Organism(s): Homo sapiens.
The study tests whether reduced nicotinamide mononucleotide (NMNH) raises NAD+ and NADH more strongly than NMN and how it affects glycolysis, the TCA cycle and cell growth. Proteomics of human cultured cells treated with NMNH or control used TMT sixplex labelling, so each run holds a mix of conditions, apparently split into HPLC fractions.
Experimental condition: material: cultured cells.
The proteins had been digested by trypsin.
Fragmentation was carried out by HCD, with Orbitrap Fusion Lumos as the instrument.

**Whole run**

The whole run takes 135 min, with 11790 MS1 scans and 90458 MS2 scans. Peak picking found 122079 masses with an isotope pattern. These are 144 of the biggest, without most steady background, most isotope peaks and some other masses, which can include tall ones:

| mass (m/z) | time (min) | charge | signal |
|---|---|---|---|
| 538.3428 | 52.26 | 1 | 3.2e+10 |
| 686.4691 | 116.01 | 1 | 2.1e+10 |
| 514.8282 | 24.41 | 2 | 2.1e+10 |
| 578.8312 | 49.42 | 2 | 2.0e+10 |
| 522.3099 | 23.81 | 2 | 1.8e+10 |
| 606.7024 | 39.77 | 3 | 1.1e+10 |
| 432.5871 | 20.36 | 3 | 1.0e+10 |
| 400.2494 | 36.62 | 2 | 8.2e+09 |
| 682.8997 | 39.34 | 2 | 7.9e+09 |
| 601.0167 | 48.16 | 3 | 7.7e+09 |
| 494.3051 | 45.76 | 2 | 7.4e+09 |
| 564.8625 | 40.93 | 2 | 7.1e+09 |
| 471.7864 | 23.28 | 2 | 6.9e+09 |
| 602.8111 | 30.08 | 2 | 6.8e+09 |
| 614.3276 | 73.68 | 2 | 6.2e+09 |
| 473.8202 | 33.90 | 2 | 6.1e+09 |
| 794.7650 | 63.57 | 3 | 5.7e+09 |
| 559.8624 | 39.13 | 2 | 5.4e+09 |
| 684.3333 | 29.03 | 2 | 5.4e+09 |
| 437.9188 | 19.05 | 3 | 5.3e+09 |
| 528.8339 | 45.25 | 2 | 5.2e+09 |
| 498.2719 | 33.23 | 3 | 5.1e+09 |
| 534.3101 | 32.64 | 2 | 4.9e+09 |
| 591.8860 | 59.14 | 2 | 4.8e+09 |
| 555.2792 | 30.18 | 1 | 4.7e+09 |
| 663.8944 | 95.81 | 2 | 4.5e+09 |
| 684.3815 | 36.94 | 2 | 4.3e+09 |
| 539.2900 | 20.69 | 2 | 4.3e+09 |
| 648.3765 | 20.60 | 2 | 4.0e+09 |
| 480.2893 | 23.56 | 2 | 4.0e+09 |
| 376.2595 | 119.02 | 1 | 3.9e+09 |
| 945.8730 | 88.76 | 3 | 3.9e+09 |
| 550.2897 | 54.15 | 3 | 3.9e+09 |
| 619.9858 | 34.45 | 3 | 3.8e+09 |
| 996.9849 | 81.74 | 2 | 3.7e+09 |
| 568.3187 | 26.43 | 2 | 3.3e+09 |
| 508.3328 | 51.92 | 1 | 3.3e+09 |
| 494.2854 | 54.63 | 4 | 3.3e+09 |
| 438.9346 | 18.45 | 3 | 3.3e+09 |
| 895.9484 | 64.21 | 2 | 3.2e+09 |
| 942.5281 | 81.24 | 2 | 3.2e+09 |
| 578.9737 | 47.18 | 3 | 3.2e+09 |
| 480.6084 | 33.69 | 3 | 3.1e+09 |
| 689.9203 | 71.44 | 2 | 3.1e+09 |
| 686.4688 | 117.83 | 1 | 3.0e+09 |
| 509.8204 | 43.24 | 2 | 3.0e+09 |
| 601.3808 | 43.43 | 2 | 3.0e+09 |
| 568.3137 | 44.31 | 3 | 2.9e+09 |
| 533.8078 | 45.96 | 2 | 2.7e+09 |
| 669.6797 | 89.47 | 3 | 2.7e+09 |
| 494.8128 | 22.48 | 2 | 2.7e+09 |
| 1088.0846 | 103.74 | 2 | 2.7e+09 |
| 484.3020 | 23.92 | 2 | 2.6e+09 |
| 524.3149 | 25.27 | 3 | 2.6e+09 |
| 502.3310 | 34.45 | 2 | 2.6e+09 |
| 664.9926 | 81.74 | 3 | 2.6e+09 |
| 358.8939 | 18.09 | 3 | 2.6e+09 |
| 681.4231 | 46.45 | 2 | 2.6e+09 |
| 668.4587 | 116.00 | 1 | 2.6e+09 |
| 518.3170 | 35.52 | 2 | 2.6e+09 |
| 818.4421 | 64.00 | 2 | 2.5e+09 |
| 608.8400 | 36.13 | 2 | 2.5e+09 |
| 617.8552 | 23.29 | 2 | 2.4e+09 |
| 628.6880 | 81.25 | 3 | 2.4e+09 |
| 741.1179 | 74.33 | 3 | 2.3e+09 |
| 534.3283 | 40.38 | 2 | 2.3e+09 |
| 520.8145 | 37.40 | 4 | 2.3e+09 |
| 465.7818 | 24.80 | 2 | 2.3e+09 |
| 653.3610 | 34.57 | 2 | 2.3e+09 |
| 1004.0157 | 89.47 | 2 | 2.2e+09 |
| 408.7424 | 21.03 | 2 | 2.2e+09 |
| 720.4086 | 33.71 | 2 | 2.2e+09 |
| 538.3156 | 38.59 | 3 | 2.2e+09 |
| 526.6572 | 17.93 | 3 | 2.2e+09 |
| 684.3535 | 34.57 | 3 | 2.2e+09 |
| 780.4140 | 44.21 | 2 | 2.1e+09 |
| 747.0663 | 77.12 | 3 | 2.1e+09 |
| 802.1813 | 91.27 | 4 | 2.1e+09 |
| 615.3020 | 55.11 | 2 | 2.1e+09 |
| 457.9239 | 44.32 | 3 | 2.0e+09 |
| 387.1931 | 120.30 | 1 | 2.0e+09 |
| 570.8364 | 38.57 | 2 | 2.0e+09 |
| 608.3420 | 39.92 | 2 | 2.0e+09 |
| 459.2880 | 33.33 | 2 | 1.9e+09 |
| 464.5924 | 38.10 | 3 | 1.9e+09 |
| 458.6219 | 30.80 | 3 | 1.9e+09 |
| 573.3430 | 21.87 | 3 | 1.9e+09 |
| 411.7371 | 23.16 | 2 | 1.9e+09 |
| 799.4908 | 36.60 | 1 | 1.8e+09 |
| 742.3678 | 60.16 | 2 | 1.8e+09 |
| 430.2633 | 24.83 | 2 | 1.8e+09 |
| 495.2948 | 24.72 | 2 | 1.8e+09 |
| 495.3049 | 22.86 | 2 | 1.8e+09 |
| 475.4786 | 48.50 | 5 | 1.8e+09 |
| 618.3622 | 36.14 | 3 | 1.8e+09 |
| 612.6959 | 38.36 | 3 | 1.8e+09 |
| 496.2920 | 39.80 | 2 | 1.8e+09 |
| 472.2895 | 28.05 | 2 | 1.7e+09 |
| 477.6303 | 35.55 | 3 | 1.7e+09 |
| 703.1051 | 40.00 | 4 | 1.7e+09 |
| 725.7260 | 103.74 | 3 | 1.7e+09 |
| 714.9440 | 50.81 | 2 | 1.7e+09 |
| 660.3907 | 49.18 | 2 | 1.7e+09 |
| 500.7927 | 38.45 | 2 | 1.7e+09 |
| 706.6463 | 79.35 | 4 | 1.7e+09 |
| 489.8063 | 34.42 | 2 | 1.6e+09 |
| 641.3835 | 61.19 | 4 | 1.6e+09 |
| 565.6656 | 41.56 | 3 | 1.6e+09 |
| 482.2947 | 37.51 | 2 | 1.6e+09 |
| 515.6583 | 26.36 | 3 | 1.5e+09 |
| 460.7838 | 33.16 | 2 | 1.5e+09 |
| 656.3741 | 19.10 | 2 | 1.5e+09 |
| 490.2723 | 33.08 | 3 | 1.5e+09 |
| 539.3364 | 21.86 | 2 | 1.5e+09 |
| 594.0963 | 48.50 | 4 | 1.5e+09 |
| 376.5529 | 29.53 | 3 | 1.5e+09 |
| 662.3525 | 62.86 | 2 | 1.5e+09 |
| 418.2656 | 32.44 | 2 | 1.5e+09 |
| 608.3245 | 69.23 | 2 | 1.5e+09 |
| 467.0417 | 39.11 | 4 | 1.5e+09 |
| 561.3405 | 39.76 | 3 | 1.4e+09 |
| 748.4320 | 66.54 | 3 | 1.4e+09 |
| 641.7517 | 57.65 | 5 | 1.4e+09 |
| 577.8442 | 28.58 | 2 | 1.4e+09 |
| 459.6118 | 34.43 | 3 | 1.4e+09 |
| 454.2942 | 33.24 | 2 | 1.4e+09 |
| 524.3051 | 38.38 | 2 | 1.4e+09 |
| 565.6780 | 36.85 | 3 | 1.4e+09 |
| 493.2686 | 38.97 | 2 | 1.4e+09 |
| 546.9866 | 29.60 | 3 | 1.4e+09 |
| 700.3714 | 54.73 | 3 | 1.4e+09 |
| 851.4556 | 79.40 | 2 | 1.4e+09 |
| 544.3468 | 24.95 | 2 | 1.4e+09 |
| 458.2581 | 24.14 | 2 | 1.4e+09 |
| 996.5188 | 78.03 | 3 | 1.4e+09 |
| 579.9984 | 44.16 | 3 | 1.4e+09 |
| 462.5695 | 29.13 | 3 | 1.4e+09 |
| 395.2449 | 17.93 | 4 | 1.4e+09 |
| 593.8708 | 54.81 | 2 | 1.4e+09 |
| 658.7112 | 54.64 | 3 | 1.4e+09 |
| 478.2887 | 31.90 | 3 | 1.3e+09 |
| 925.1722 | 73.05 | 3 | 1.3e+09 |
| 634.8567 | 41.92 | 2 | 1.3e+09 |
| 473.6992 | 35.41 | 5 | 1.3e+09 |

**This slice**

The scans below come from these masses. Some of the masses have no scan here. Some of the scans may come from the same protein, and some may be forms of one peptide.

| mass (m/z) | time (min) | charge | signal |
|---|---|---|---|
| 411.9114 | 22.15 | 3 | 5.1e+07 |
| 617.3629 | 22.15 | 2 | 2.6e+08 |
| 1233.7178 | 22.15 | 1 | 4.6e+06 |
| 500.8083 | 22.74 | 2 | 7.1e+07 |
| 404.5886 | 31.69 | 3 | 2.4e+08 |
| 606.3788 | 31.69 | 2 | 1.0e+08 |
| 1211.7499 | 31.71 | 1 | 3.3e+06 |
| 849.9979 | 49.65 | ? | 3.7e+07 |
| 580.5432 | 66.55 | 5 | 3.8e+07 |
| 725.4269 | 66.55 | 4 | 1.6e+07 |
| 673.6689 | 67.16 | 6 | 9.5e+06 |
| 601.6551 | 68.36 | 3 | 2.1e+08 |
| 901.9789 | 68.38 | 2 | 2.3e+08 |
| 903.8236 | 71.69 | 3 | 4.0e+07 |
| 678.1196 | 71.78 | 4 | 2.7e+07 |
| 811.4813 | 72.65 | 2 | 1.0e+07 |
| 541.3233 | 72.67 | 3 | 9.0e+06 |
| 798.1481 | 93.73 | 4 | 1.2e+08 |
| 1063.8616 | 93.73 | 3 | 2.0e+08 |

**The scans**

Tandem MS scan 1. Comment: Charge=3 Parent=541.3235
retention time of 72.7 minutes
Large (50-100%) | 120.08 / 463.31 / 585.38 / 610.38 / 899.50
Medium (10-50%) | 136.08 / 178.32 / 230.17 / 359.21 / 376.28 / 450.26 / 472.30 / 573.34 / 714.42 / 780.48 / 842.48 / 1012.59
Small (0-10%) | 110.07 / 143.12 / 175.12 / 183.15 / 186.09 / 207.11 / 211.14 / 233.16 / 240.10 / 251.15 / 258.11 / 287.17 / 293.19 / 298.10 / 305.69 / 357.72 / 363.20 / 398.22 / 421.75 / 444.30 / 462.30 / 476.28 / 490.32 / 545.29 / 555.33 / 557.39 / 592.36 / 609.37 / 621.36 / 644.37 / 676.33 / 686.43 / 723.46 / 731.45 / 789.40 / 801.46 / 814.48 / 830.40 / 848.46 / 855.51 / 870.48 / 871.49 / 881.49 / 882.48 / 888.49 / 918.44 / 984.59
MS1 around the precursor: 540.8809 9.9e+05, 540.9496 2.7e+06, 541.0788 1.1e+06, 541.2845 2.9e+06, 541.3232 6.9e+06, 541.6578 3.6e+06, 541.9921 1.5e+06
Leading candidate: (+229.16)-EILEQGLFSK(+229.16), probability 0.99
Annotated peaks:
610.38: y3
463.31: y2
899.50: b6
120.08: imm. F
585.38: b3
714.42: b4
472.30: b2
376.28: y1
230.17: whole tag
842.48: b5
780.48: y5
359.21: b1
1012.59: b7
686.43: a4
882.48: b6-NH3
592.36: y3-H2O
723.46: y4
984.59: a7
240.10: int(EQ-H2O)
444.30: a2
305.69: y3++
814.48: a5
557.39: a3
881.49: b6-H2O
186.09: int(QG)
258.11: int(EQ)

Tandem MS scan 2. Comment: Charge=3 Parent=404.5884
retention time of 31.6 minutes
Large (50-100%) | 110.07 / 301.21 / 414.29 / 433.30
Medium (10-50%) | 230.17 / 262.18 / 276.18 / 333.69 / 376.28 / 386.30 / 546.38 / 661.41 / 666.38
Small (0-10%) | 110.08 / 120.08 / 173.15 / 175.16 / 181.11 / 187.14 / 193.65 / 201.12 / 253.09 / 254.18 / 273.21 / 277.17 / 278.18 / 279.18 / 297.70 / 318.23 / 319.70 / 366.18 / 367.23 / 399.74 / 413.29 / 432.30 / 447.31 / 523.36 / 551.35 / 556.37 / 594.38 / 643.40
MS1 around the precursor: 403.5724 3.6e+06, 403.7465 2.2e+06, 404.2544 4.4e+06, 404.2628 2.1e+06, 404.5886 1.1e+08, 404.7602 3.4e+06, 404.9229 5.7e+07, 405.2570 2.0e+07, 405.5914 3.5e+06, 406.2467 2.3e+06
Leading candidate: (+229.16)-AIHDLGK(+229.16), probability 0.99
Annotated peaks:
414.29: b2
110.07: imm. H
433.30: y2
301.21: b1
333.69: b4++
276.18: b3++
546.38: y3
230.17: whole tag
386.30: a2
661.41: y4
376.28: y1
666.38: b4
273.21: a1
253.09: int(HD)
551.35: b3
523.36: a3
643.40: y4-H2O
366.18: int(IHD)
399.74: y5++

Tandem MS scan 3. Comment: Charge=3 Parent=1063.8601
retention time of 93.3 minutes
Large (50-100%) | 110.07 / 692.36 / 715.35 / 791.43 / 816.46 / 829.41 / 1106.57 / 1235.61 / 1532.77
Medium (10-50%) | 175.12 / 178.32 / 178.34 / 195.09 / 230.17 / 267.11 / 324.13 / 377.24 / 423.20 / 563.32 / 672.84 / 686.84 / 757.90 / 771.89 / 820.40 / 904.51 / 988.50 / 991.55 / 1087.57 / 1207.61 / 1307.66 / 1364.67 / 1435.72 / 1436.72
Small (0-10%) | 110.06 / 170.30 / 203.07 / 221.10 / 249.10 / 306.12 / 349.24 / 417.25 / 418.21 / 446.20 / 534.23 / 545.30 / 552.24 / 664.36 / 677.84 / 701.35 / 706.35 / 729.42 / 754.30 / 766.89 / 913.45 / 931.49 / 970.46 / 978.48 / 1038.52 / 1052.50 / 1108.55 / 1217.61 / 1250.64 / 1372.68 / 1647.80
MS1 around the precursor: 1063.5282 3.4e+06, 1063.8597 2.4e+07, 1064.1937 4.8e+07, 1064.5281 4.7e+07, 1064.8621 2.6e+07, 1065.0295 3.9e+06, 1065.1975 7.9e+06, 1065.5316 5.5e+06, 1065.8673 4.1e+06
Leading candidate: (+229.16)-FWEVISDEHGIDPAGGYVGDSALQLER, probability 0.99
Annotated peaks:
1532.77: y15
829.41: b12++
715.35: b10++
1235.61: b8
1106.57: b7
110.07: imm. H
791.43: b4
816.46: y7
692.36: b3
686.84: b9++
904.51: b5
988.50: y9
1087.57: y10
423.20: int(HGID)
1364.67: y13
230.17: whole tag
377.24: b1
267.11: int(EH)
1207.61: a8
991.55: b6
175.12: y1
1307.66: y12
563.32: b2
820.40: b12-H2O++
195.09: int(HG)
771.89: b11++
1436.72: y14 iso1
324.13: int(EHG)
1435.72: y14
446.20: int(PAGGY)
1647.80: y16
664.36: a3
349.24: a1
249.10: int(EH-H2O)
545.30: y4
417.25: y3
706.35: b10-H2O++
913.45: b14++
1250.64: y11
1372.68: b9
677.84: b9-H2O++
203.07: int(SD)
1217.61: b8-H2O
931.49: y8
766.89: y15++
729.42: y6
970.46: b16++
306.12: int(EHG-H2O)

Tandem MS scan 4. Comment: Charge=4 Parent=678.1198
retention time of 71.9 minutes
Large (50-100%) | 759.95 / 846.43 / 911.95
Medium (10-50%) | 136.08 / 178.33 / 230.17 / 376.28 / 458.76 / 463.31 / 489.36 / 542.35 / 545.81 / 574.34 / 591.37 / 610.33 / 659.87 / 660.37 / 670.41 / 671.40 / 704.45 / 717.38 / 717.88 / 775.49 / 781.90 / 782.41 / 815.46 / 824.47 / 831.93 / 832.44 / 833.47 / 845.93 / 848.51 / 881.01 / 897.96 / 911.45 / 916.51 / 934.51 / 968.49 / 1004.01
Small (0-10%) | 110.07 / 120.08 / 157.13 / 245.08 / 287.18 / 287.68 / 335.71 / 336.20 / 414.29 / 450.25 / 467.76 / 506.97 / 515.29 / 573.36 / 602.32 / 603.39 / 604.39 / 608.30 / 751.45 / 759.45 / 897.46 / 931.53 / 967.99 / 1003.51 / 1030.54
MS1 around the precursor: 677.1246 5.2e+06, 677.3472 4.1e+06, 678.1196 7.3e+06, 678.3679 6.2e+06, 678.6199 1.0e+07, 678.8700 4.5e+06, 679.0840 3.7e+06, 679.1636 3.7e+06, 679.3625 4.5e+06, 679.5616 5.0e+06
Leading candidate: (+229.16)-GPMSMK(+229.16)EVDEQMLAIQSK(+229.16), probability 0.99
Annotated peaks:
846.43: b11++ iso1
911.95: b12++ iso1
845.93: b11++
463.31: y2
591.37: y3
376.28: y1
717.88: b9++ iso1
230.17: whole tag
911.45: b12++
717.38: b9++
782.41: b10++ iso1
660.37: b8++ iso1
610.33: b7++
659.87: b8++
704.45: y4
775.49: y5
574.34: y8++
781.90: b10++
545.81: b6++
287.18: y3-H2O++
1003.51: b14++
967.99: b13++
573.36: y3-H2O
515.29: b3
602.32: b4

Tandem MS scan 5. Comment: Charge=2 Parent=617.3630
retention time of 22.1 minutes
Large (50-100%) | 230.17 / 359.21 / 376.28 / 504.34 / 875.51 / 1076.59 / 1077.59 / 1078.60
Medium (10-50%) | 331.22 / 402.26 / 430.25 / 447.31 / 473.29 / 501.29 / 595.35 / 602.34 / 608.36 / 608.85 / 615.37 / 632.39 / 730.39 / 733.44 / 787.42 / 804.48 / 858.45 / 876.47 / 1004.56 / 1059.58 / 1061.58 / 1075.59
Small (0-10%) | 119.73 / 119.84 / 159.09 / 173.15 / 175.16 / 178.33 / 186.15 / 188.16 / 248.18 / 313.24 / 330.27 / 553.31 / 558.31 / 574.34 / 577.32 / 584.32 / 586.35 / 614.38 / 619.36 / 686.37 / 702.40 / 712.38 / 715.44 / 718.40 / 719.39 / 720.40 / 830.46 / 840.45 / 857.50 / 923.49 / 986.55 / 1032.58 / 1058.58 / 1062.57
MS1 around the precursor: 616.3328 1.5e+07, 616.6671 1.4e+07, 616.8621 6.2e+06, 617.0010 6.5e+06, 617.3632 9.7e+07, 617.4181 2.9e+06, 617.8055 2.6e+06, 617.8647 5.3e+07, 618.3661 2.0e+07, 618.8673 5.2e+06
Leading candidate: (+229.16)-EAATQGAK(+229.16), probability 0.99
Annotated peaks:
230.17: whole tag
359.21: b1
875.51: y7
504.34: y3
376.28: y1
430.25: b2
733.44: y5
501.29: b3
804.48: y6
608.36: p-H2O++
730.39: b5
331.22: a1
602.34: b4
632.39: y4
787.42: b6
858.45: b7
608.85: p-NH3++
447.31: y2
402.26: a2
473.29: a3
615.37: y4-NH3
702.40: a5
712.38: b5-H2O
830.46: a7
574.34: a4
584.32: b4-H2O
614.38: y4-H2O
857.50: y7-H2O

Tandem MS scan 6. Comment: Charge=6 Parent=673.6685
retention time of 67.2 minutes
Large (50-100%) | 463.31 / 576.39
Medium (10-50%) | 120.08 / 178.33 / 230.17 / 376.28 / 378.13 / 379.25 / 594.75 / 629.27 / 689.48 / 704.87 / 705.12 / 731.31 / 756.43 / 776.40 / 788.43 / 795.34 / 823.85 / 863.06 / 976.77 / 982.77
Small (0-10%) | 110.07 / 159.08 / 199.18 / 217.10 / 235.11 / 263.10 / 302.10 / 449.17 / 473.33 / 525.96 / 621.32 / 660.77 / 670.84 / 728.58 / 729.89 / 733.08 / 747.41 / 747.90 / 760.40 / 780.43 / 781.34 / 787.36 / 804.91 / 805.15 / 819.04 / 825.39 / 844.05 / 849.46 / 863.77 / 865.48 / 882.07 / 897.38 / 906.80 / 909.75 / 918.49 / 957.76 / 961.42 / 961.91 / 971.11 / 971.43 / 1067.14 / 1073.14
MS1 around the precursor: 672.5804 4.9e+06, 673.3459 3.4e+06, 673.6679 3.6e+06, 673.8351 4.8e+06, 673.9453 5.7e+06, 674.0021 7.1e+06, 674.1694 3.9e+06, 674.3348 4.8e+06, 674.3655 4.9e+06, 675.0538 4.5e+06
Leading candidate: (+229.16)-KEC(+57.02)EHC(+57.02)DC(+57.02)LQGFQLTHSLGGGTGSGMGTLLISK(+229.16), probability 0.85; alternatively something else, probability 0.15
Annotated peaks:
463.31: y2
576.39: y3
120.08: imm. F
376.28: y1
823.85: b11++
689.48: y4
731.31: b9++
795.34: b10++
982.77: b25+++
594.75: b7++
230.17: whole tag
863.06: b20+++
897.38: b12++
882.07: b21+++
787.36: b17+++
961.42: b13++
110.07: imm. H
844.05: b19+++
159.08: int(GT)

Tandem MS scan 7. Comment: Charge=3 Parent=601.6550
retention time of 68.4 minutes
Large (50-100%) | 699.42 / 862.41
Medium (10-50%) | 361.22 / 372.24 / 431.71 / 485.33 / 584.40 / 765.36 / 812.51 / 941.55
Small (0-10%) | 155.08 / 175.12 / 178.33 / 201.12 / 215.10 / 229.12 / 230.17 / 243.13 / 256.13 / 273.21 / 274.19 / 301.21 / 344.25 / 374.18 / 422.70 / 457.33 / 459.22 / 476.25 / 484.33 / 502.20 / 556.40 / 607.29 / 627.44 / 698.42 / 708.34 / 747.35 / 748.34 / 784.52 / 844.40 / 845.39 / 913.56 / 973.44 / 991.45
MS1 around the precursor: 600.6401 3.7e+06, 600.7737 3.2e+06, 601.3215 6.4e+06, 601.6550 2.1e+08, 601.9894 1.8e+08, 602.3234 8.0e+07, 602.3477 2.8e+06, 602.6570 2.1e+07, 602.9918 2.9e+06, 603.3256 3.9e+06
Leading candidate: (+229.16)-AALVDLEPGTMDSVR, probability 0.99
Annotated peaks:
699.42: b5
862.41: y8
485.33: b3
765.36: y7
812.51: b6
431.71: y8++
941.55: b7
361.22: y3
584.40: b4
372.24: b2
708.34: y6
422.70: y8-H2O++
476.25: y4
607.29: y5
175.12: y1
201.12: int(DL-CO)
844.40: y8-H2O
747.35: y7-H2O
301.21: b1
913.56: a7
256.13: int(PGT)
155.08: int(PG)
215.10: int(VD)
502.20: int(PGTMD)
845.39: y8-NH3
973.44: y9-H2O
457.33: a3
991.45: y9
784.52: a6
230.17: whole tag
374.18: y7-H2O++
243.13: int(LE)
556.40: a4
344.25: a2
273.21: a1
229.12: int(DL)
274.19: y2
459.22: y4-NH3

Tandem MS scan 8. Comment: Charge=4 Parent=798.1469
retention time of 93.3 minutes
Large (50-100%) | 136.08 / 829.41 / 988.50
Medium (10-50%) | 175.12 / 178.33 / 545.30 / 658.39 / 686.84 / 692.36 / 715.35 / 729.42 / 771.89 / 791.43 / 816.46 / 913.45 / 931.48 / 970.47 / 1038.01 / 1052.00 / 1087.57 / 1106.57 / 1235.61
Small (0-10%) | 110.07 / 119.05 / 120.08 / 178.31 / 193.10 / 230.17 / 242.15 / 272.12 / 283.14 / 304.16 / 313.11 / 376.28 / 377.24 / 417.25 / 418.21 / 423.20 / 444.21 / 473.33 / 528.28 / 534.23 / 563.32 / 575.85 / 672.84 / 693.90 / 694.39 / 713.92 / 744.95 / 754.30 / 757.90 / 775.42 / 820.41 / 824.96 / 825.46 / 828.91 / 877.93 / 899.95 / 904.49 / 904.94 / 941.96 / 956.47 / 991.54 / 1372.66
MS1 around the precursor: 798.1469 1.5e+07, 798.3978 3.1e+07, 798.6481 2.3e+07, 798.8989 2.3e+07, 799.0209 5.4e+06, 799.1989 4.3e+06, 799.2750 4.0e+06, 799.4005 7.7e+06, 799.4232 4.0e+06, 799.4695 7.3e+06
Same neutral mass as scan 3, in a different charge state and at about the same time. Shared peaks include scan 3's y1, y3, y4, y6, y7, y8, y9 and y10.
Leading candidate: (+229.16)-FWEVISDEHGIDPAGGYVGDSALQLER, probability 0.99
Annotated peaks:
829.41: b12++
988.50: y9
136.08: imm. Y
970.47: b16++
715.35: b10++
816.46: y7
658.39: y5
1052.00: b17++
1087.57: y10
791.43: b4
931.48: y8
1106.57: b7
729.42: y6
1235.61: b8
692.36: b3
771.89: b11++
175.12: y1
545.30: y4
686.84: b9++
913.45: b14++
230.17: whole tag
417.25: y3
820.41: b12-H2O++
941.96: b15++
110.07: imm. H
304.16: y2
377.24: b1
528.28: y4-NH3
877.93: b13++
283.14: int(PAGG)
1372.66: b9
423.20: int(HGID)
242.15: int(LQ)
120.08: imm. F
991.54: b6
272.12: int(VGD)
563.32: b2

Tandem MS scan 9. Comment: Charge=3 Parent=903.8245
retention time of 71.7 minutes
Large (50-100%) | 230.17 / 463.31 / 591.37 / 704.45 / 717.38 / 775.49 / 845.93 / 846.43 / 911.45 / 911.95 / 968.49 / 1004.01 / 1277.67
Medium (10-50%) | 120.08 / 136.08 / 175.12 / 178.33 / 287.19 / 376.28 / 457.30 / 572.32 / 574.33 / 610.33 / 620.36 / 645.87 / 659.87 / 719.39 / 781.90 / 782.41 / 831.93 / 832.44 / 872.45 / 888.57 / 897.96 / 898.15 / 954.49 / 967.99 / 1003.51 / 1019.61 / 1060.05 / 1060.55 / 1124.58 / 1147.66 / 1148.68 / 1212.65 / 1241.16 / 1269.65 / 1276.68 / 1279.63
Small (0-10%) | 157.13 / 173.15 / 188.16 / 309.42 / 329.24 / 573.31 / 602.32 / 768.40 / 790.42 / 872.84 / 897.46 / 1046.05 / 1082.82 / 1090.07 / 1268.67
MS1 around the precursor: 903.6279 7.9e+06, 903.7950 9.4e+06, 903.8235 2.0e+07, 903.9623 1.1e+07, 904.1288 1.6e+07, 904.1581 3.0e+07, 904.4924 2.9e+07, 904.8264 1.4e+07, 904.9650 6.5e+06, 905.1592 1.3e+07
The same neutral mass as scan 4, in a different charge state and at about the same time. Recurring here: scan 4's b13++, b14++, y1, y2, y3, y4, y5 and y8++.
Leading candidate: (+229.16)-GPMSMK(+229.16)EVDEQMLAIQSK(+229.16), probability 0.99
Annotated peaks:
230.17: whole tag
846.43: b11++ iso1
911.95: b12++ iso1
717.38: b9++
845.93: b11++
968.49: b13++ iso1
591.37: y3
775.49: y5
463.31: y2
911.45: b12++
704.45: y4
967.99: b13++
376.28: y1
888.57: y6
782.41: b10++ iso1
610.33: b7++
1003.51: b14++
781.90: b10++
898.15: p-NH3+++
1060.55: b15++ iso1
287.19: b1
1019.61: y7
659.87: b8++
574.33: y8++
1147.66: y8
1060.05: b15++
602.32: b4

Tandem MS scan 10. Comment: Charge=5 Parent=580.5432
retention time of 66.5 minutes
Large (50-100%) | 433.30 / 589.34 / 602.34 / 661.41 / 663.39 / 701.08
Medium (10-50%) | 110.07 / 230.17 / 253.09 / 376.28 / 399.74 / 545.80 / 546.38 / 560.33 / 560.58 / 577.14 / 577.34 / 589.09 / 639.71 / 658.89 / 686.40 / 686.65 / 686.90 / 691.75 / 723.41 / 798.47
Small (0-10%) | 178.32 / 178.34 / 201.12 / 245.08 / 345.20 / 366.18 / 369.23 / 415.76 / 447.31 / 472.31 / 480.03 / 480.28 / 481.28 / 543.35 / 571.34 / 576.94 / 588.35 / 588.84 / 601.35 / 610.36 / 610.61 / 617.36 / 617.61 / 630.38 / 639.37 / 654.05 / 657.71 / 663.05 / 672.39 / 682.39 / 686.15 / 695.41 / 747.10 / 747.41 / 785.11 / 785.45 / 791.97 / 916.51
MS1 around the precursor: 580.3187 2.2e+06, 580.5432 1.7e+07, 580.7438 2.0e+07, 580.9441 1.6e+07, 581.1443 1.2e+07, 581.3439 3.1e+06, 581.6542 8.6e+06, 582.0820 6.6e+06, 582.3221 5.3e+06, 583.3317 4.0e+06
Relative to scan 2, the neutral mass is about 1686.94 Da heavier. Recurring here: that scan's y1, y2, y3, y4 and y5++.
Leading candidate: (+229.16)-DK(+229.16)QMELLENK(+229.16)AIHDLGK(+229.16), probability 0.99
Annotated peaks:
663.39: b11+++
433.30: y2
701.08: b12+++
661.41: y4
602.34: b6++
546.38: y3
639.71: b10+++
545.80: b5++
110.07: imm. H
399.74: y5++
230.17: whole tag
658.89: b7++
798.47: y5
253.09: int(HD)
577.14: p-NH3^5
376.28: y1
723.41: b8++
577.34: p-NH3^5 iso1
415.76: b3++
601.35: int(ENK(+229.16))
481.28: b4++
785.11: b14+++
472.31: int(NK(+229.16))
672.39: int(ENK(+229.16)A)
543.35: int(NK(+229.16)A)
345.20: b1
791.97: y10++
576.94: p-H2O^5
366.18: int(IHD)

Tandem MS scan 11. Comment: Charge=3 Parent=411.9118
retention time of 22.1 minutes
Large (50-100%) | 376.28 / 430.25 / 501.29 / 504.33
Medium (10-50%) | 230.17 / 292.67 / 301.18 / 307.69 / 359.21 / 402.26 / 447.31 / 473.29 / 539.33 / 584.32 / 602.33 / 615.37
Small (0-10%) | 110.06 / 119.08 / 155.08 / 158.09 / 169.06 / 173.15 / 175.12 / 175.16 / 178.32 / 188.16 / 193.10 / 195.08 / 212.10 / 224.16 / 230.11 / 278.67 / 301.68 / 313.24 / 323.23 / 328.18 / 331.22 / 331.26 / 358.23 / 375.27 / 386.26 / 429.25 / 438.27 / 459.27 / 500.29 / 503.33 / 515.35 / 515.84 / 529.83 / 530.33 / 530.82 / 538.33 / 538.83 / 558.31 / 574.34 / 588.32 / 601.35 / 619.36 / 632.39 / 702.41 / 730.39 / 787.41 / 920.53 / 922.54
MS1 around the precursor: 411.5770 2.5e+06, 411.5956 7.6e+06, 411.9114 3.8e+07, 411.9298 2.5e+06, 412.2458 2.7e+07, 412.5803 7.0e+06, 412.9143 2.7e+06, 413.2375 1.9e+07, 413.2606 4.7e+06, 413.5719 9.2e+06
Same neutral mass as scan 5, at another charge and at about the same time. The peaks in common include that scan's b3, b4, b5, b6, y1, y2, y3 and y4.
Leading candidate: (+229.16)-EAATQGAK(+229.16), probability 0.99
Annotated peaks:
430.25: b2
501.29: b3
504.33: y3
376.28: y1
230.17: whole tag
584.32: b4-H2O
359.21: b1
447.31: y2
615.37: y4-NH3
602.33: b4
473.29: a3
402.26: a2
331.22: a1
574.34: a4
632.39: y4
224.16: y2++
429.25: y7-H2O++
212.10: int(TQ-H2O)
787.41: b6
230.11: int(TQ)
730.39: b5

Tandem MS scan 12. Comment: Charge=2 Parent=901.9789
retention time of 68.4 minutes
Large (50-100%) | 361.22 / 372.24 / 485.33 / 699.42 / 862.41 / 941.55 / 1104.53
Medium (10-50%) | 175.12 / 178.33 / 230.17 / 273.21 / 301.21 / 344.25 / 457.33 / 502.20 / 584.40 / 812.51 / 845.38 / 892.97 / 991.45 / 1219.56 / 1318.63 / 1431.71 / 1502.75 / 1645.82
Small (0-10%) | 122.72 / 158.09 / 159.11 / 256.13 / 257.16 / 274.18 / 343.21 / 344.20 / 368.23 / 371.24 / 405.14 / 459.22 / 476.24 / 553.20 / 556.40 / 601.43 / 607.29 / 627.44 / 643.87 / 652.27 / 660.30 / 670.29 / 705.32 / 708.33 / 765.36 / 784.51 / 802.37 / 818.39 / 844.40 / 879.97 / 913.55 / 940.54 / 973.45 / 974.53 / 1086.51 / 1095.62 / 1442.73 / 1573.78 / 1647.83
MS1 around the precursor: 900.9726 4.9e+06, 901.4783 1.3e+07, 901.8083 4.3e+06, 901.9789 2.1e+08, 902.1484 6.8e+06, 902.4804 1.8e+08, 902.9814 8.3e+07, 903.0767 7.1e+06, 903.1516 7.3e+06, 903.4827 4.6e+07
The same neutral mass as scan 7, at another charge and at about the same time. Recurring here: scan 7's y2, y3, y4, y5, y6, y7, y8 and y9.
Leading candidate: (+229.16)-AALVDLEPGTMDSVR, probability 0.99
Annotated peaks:
862.41: y8
699.42: b5
1104.53: y10
941.55: b7
361.22: y3
372.24: b2
485.33: b3
301.21: b1
1219.56: y11
812.51: b6
230.17: whole tag
1318.63: y12
584.40: b4
175.12: y1
1502.75: y14
1431.71: y13
892.97: p-H2O++
273.21: a1
344.25: a2
502.20: int(PGTMD)
845.38: y8-NH3
457.33: a3
991.45: y9
913.55: a7
1442.73: b12
256.13: int(PGT)
556.40: a4
459.22: y4-NH3
1095.62: b9
844.40: y8-H2O
607.29: y5
158.09: y1-NH3
343.21: y3-H2O
274.18: y2
973.45: y9-H2O
784.51: a6
765.36: y7
708.33: y6
476.24: y4
257.16: y2-NH3

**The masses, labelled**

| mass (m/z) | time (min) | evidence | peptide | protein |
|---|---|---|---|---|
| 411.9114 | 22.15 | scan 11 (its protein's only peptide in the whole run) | (+229.16)-EAATQGAK(+229.16) | NIT2 (rests on one peptide) |
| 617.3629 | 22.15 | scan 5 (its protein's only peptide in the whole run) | (+229.16)-EAATQGAK(+229.16) | NIT2 (rests on one peptide) |
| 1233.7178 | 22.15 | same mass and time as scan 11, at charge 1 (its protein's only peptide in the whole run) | (+229.16)-EAATQGAK(+229.16) | NIT2 (rests on one peptide) |
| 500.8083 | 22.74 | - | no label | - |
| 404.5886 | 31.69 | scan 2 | (+229.16)-AIHDLGK(+229.16) | HTATIP2 |
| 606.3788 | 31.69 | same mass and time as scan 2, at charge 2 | (+229.16)-AIHDLGK(+229.16) | HTATIP2 |
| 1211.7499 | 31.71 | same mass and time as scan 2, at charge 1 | (+229.16)-AIHDLGK(+229.16) | HTATIP2 |
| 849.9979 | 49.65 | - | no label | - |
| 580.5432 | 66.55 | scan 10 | (+229.16)-DK(+229.16)QMELLENK(+229.16)AIHDLGK(+229.16) | HTATIP2 |
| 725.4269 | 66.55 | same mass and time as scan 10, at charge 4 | (+229.16)-DK(+229.16)QMELLENK(+229.16)AIHDLGK(+229.16) | HTATIP2 |
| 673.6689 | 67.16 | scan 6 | (+229.16)-KEC(+57.02)EHC(+57.02)DC(+57.02)LQGFQLTHSLGGGTGSGMGTLLISK(+229.16) | TUBB6 |
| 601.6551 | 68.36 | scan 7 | (+229.16)-AALVDLEPGTMDSVR | TUBB6 |
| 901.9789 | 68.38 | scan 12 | (+229.16)-AALVDLEPGTMDSVR | TUBB6 |
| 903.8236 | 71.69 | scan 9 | (+229.16)-GPMSMK(+229.16)EVDEQMLAIQSK(+229.16) | TUBB6 |
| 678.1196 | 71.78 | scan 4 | (+229.16)-GPMSMK(+229.16)EVDEQMLAIQSK(+229.16) | TUBB6 |
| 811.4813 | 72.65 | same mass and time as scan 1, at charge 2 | (+229.16)-EILEQGLFSK(+229.16) | HTATIP2 |
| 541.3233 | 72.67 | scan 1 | (+229.16)-EILEQGLFSK(+229.16) | HTATIP2 |
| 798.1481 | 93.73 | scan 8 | (+229.16)-FWEVISDEHGIDPAGGYVGDSALQLER | TUBB6 |
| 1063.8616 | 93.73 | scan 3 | (+229.16)-FWEVISDEHGIDPAGGYVGDSALQLER | TUBB6 |

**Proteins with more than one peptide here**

- Scans 1, 2 and 10: 3 peptides of Protein HTATIP2 (HTATIP2, Q9BUP3). These scans cover residues 37-46 and 219-235 of its 242 residues.
- Scans 3, 4, 6, 7, 8, 9 and 12: 4 peptides of Tubulin beta-6 chain (TUBB6, Q9BUF5). These scans cover residues 20-46, 63-77, 122-154 and 319-336 of its 446 residues.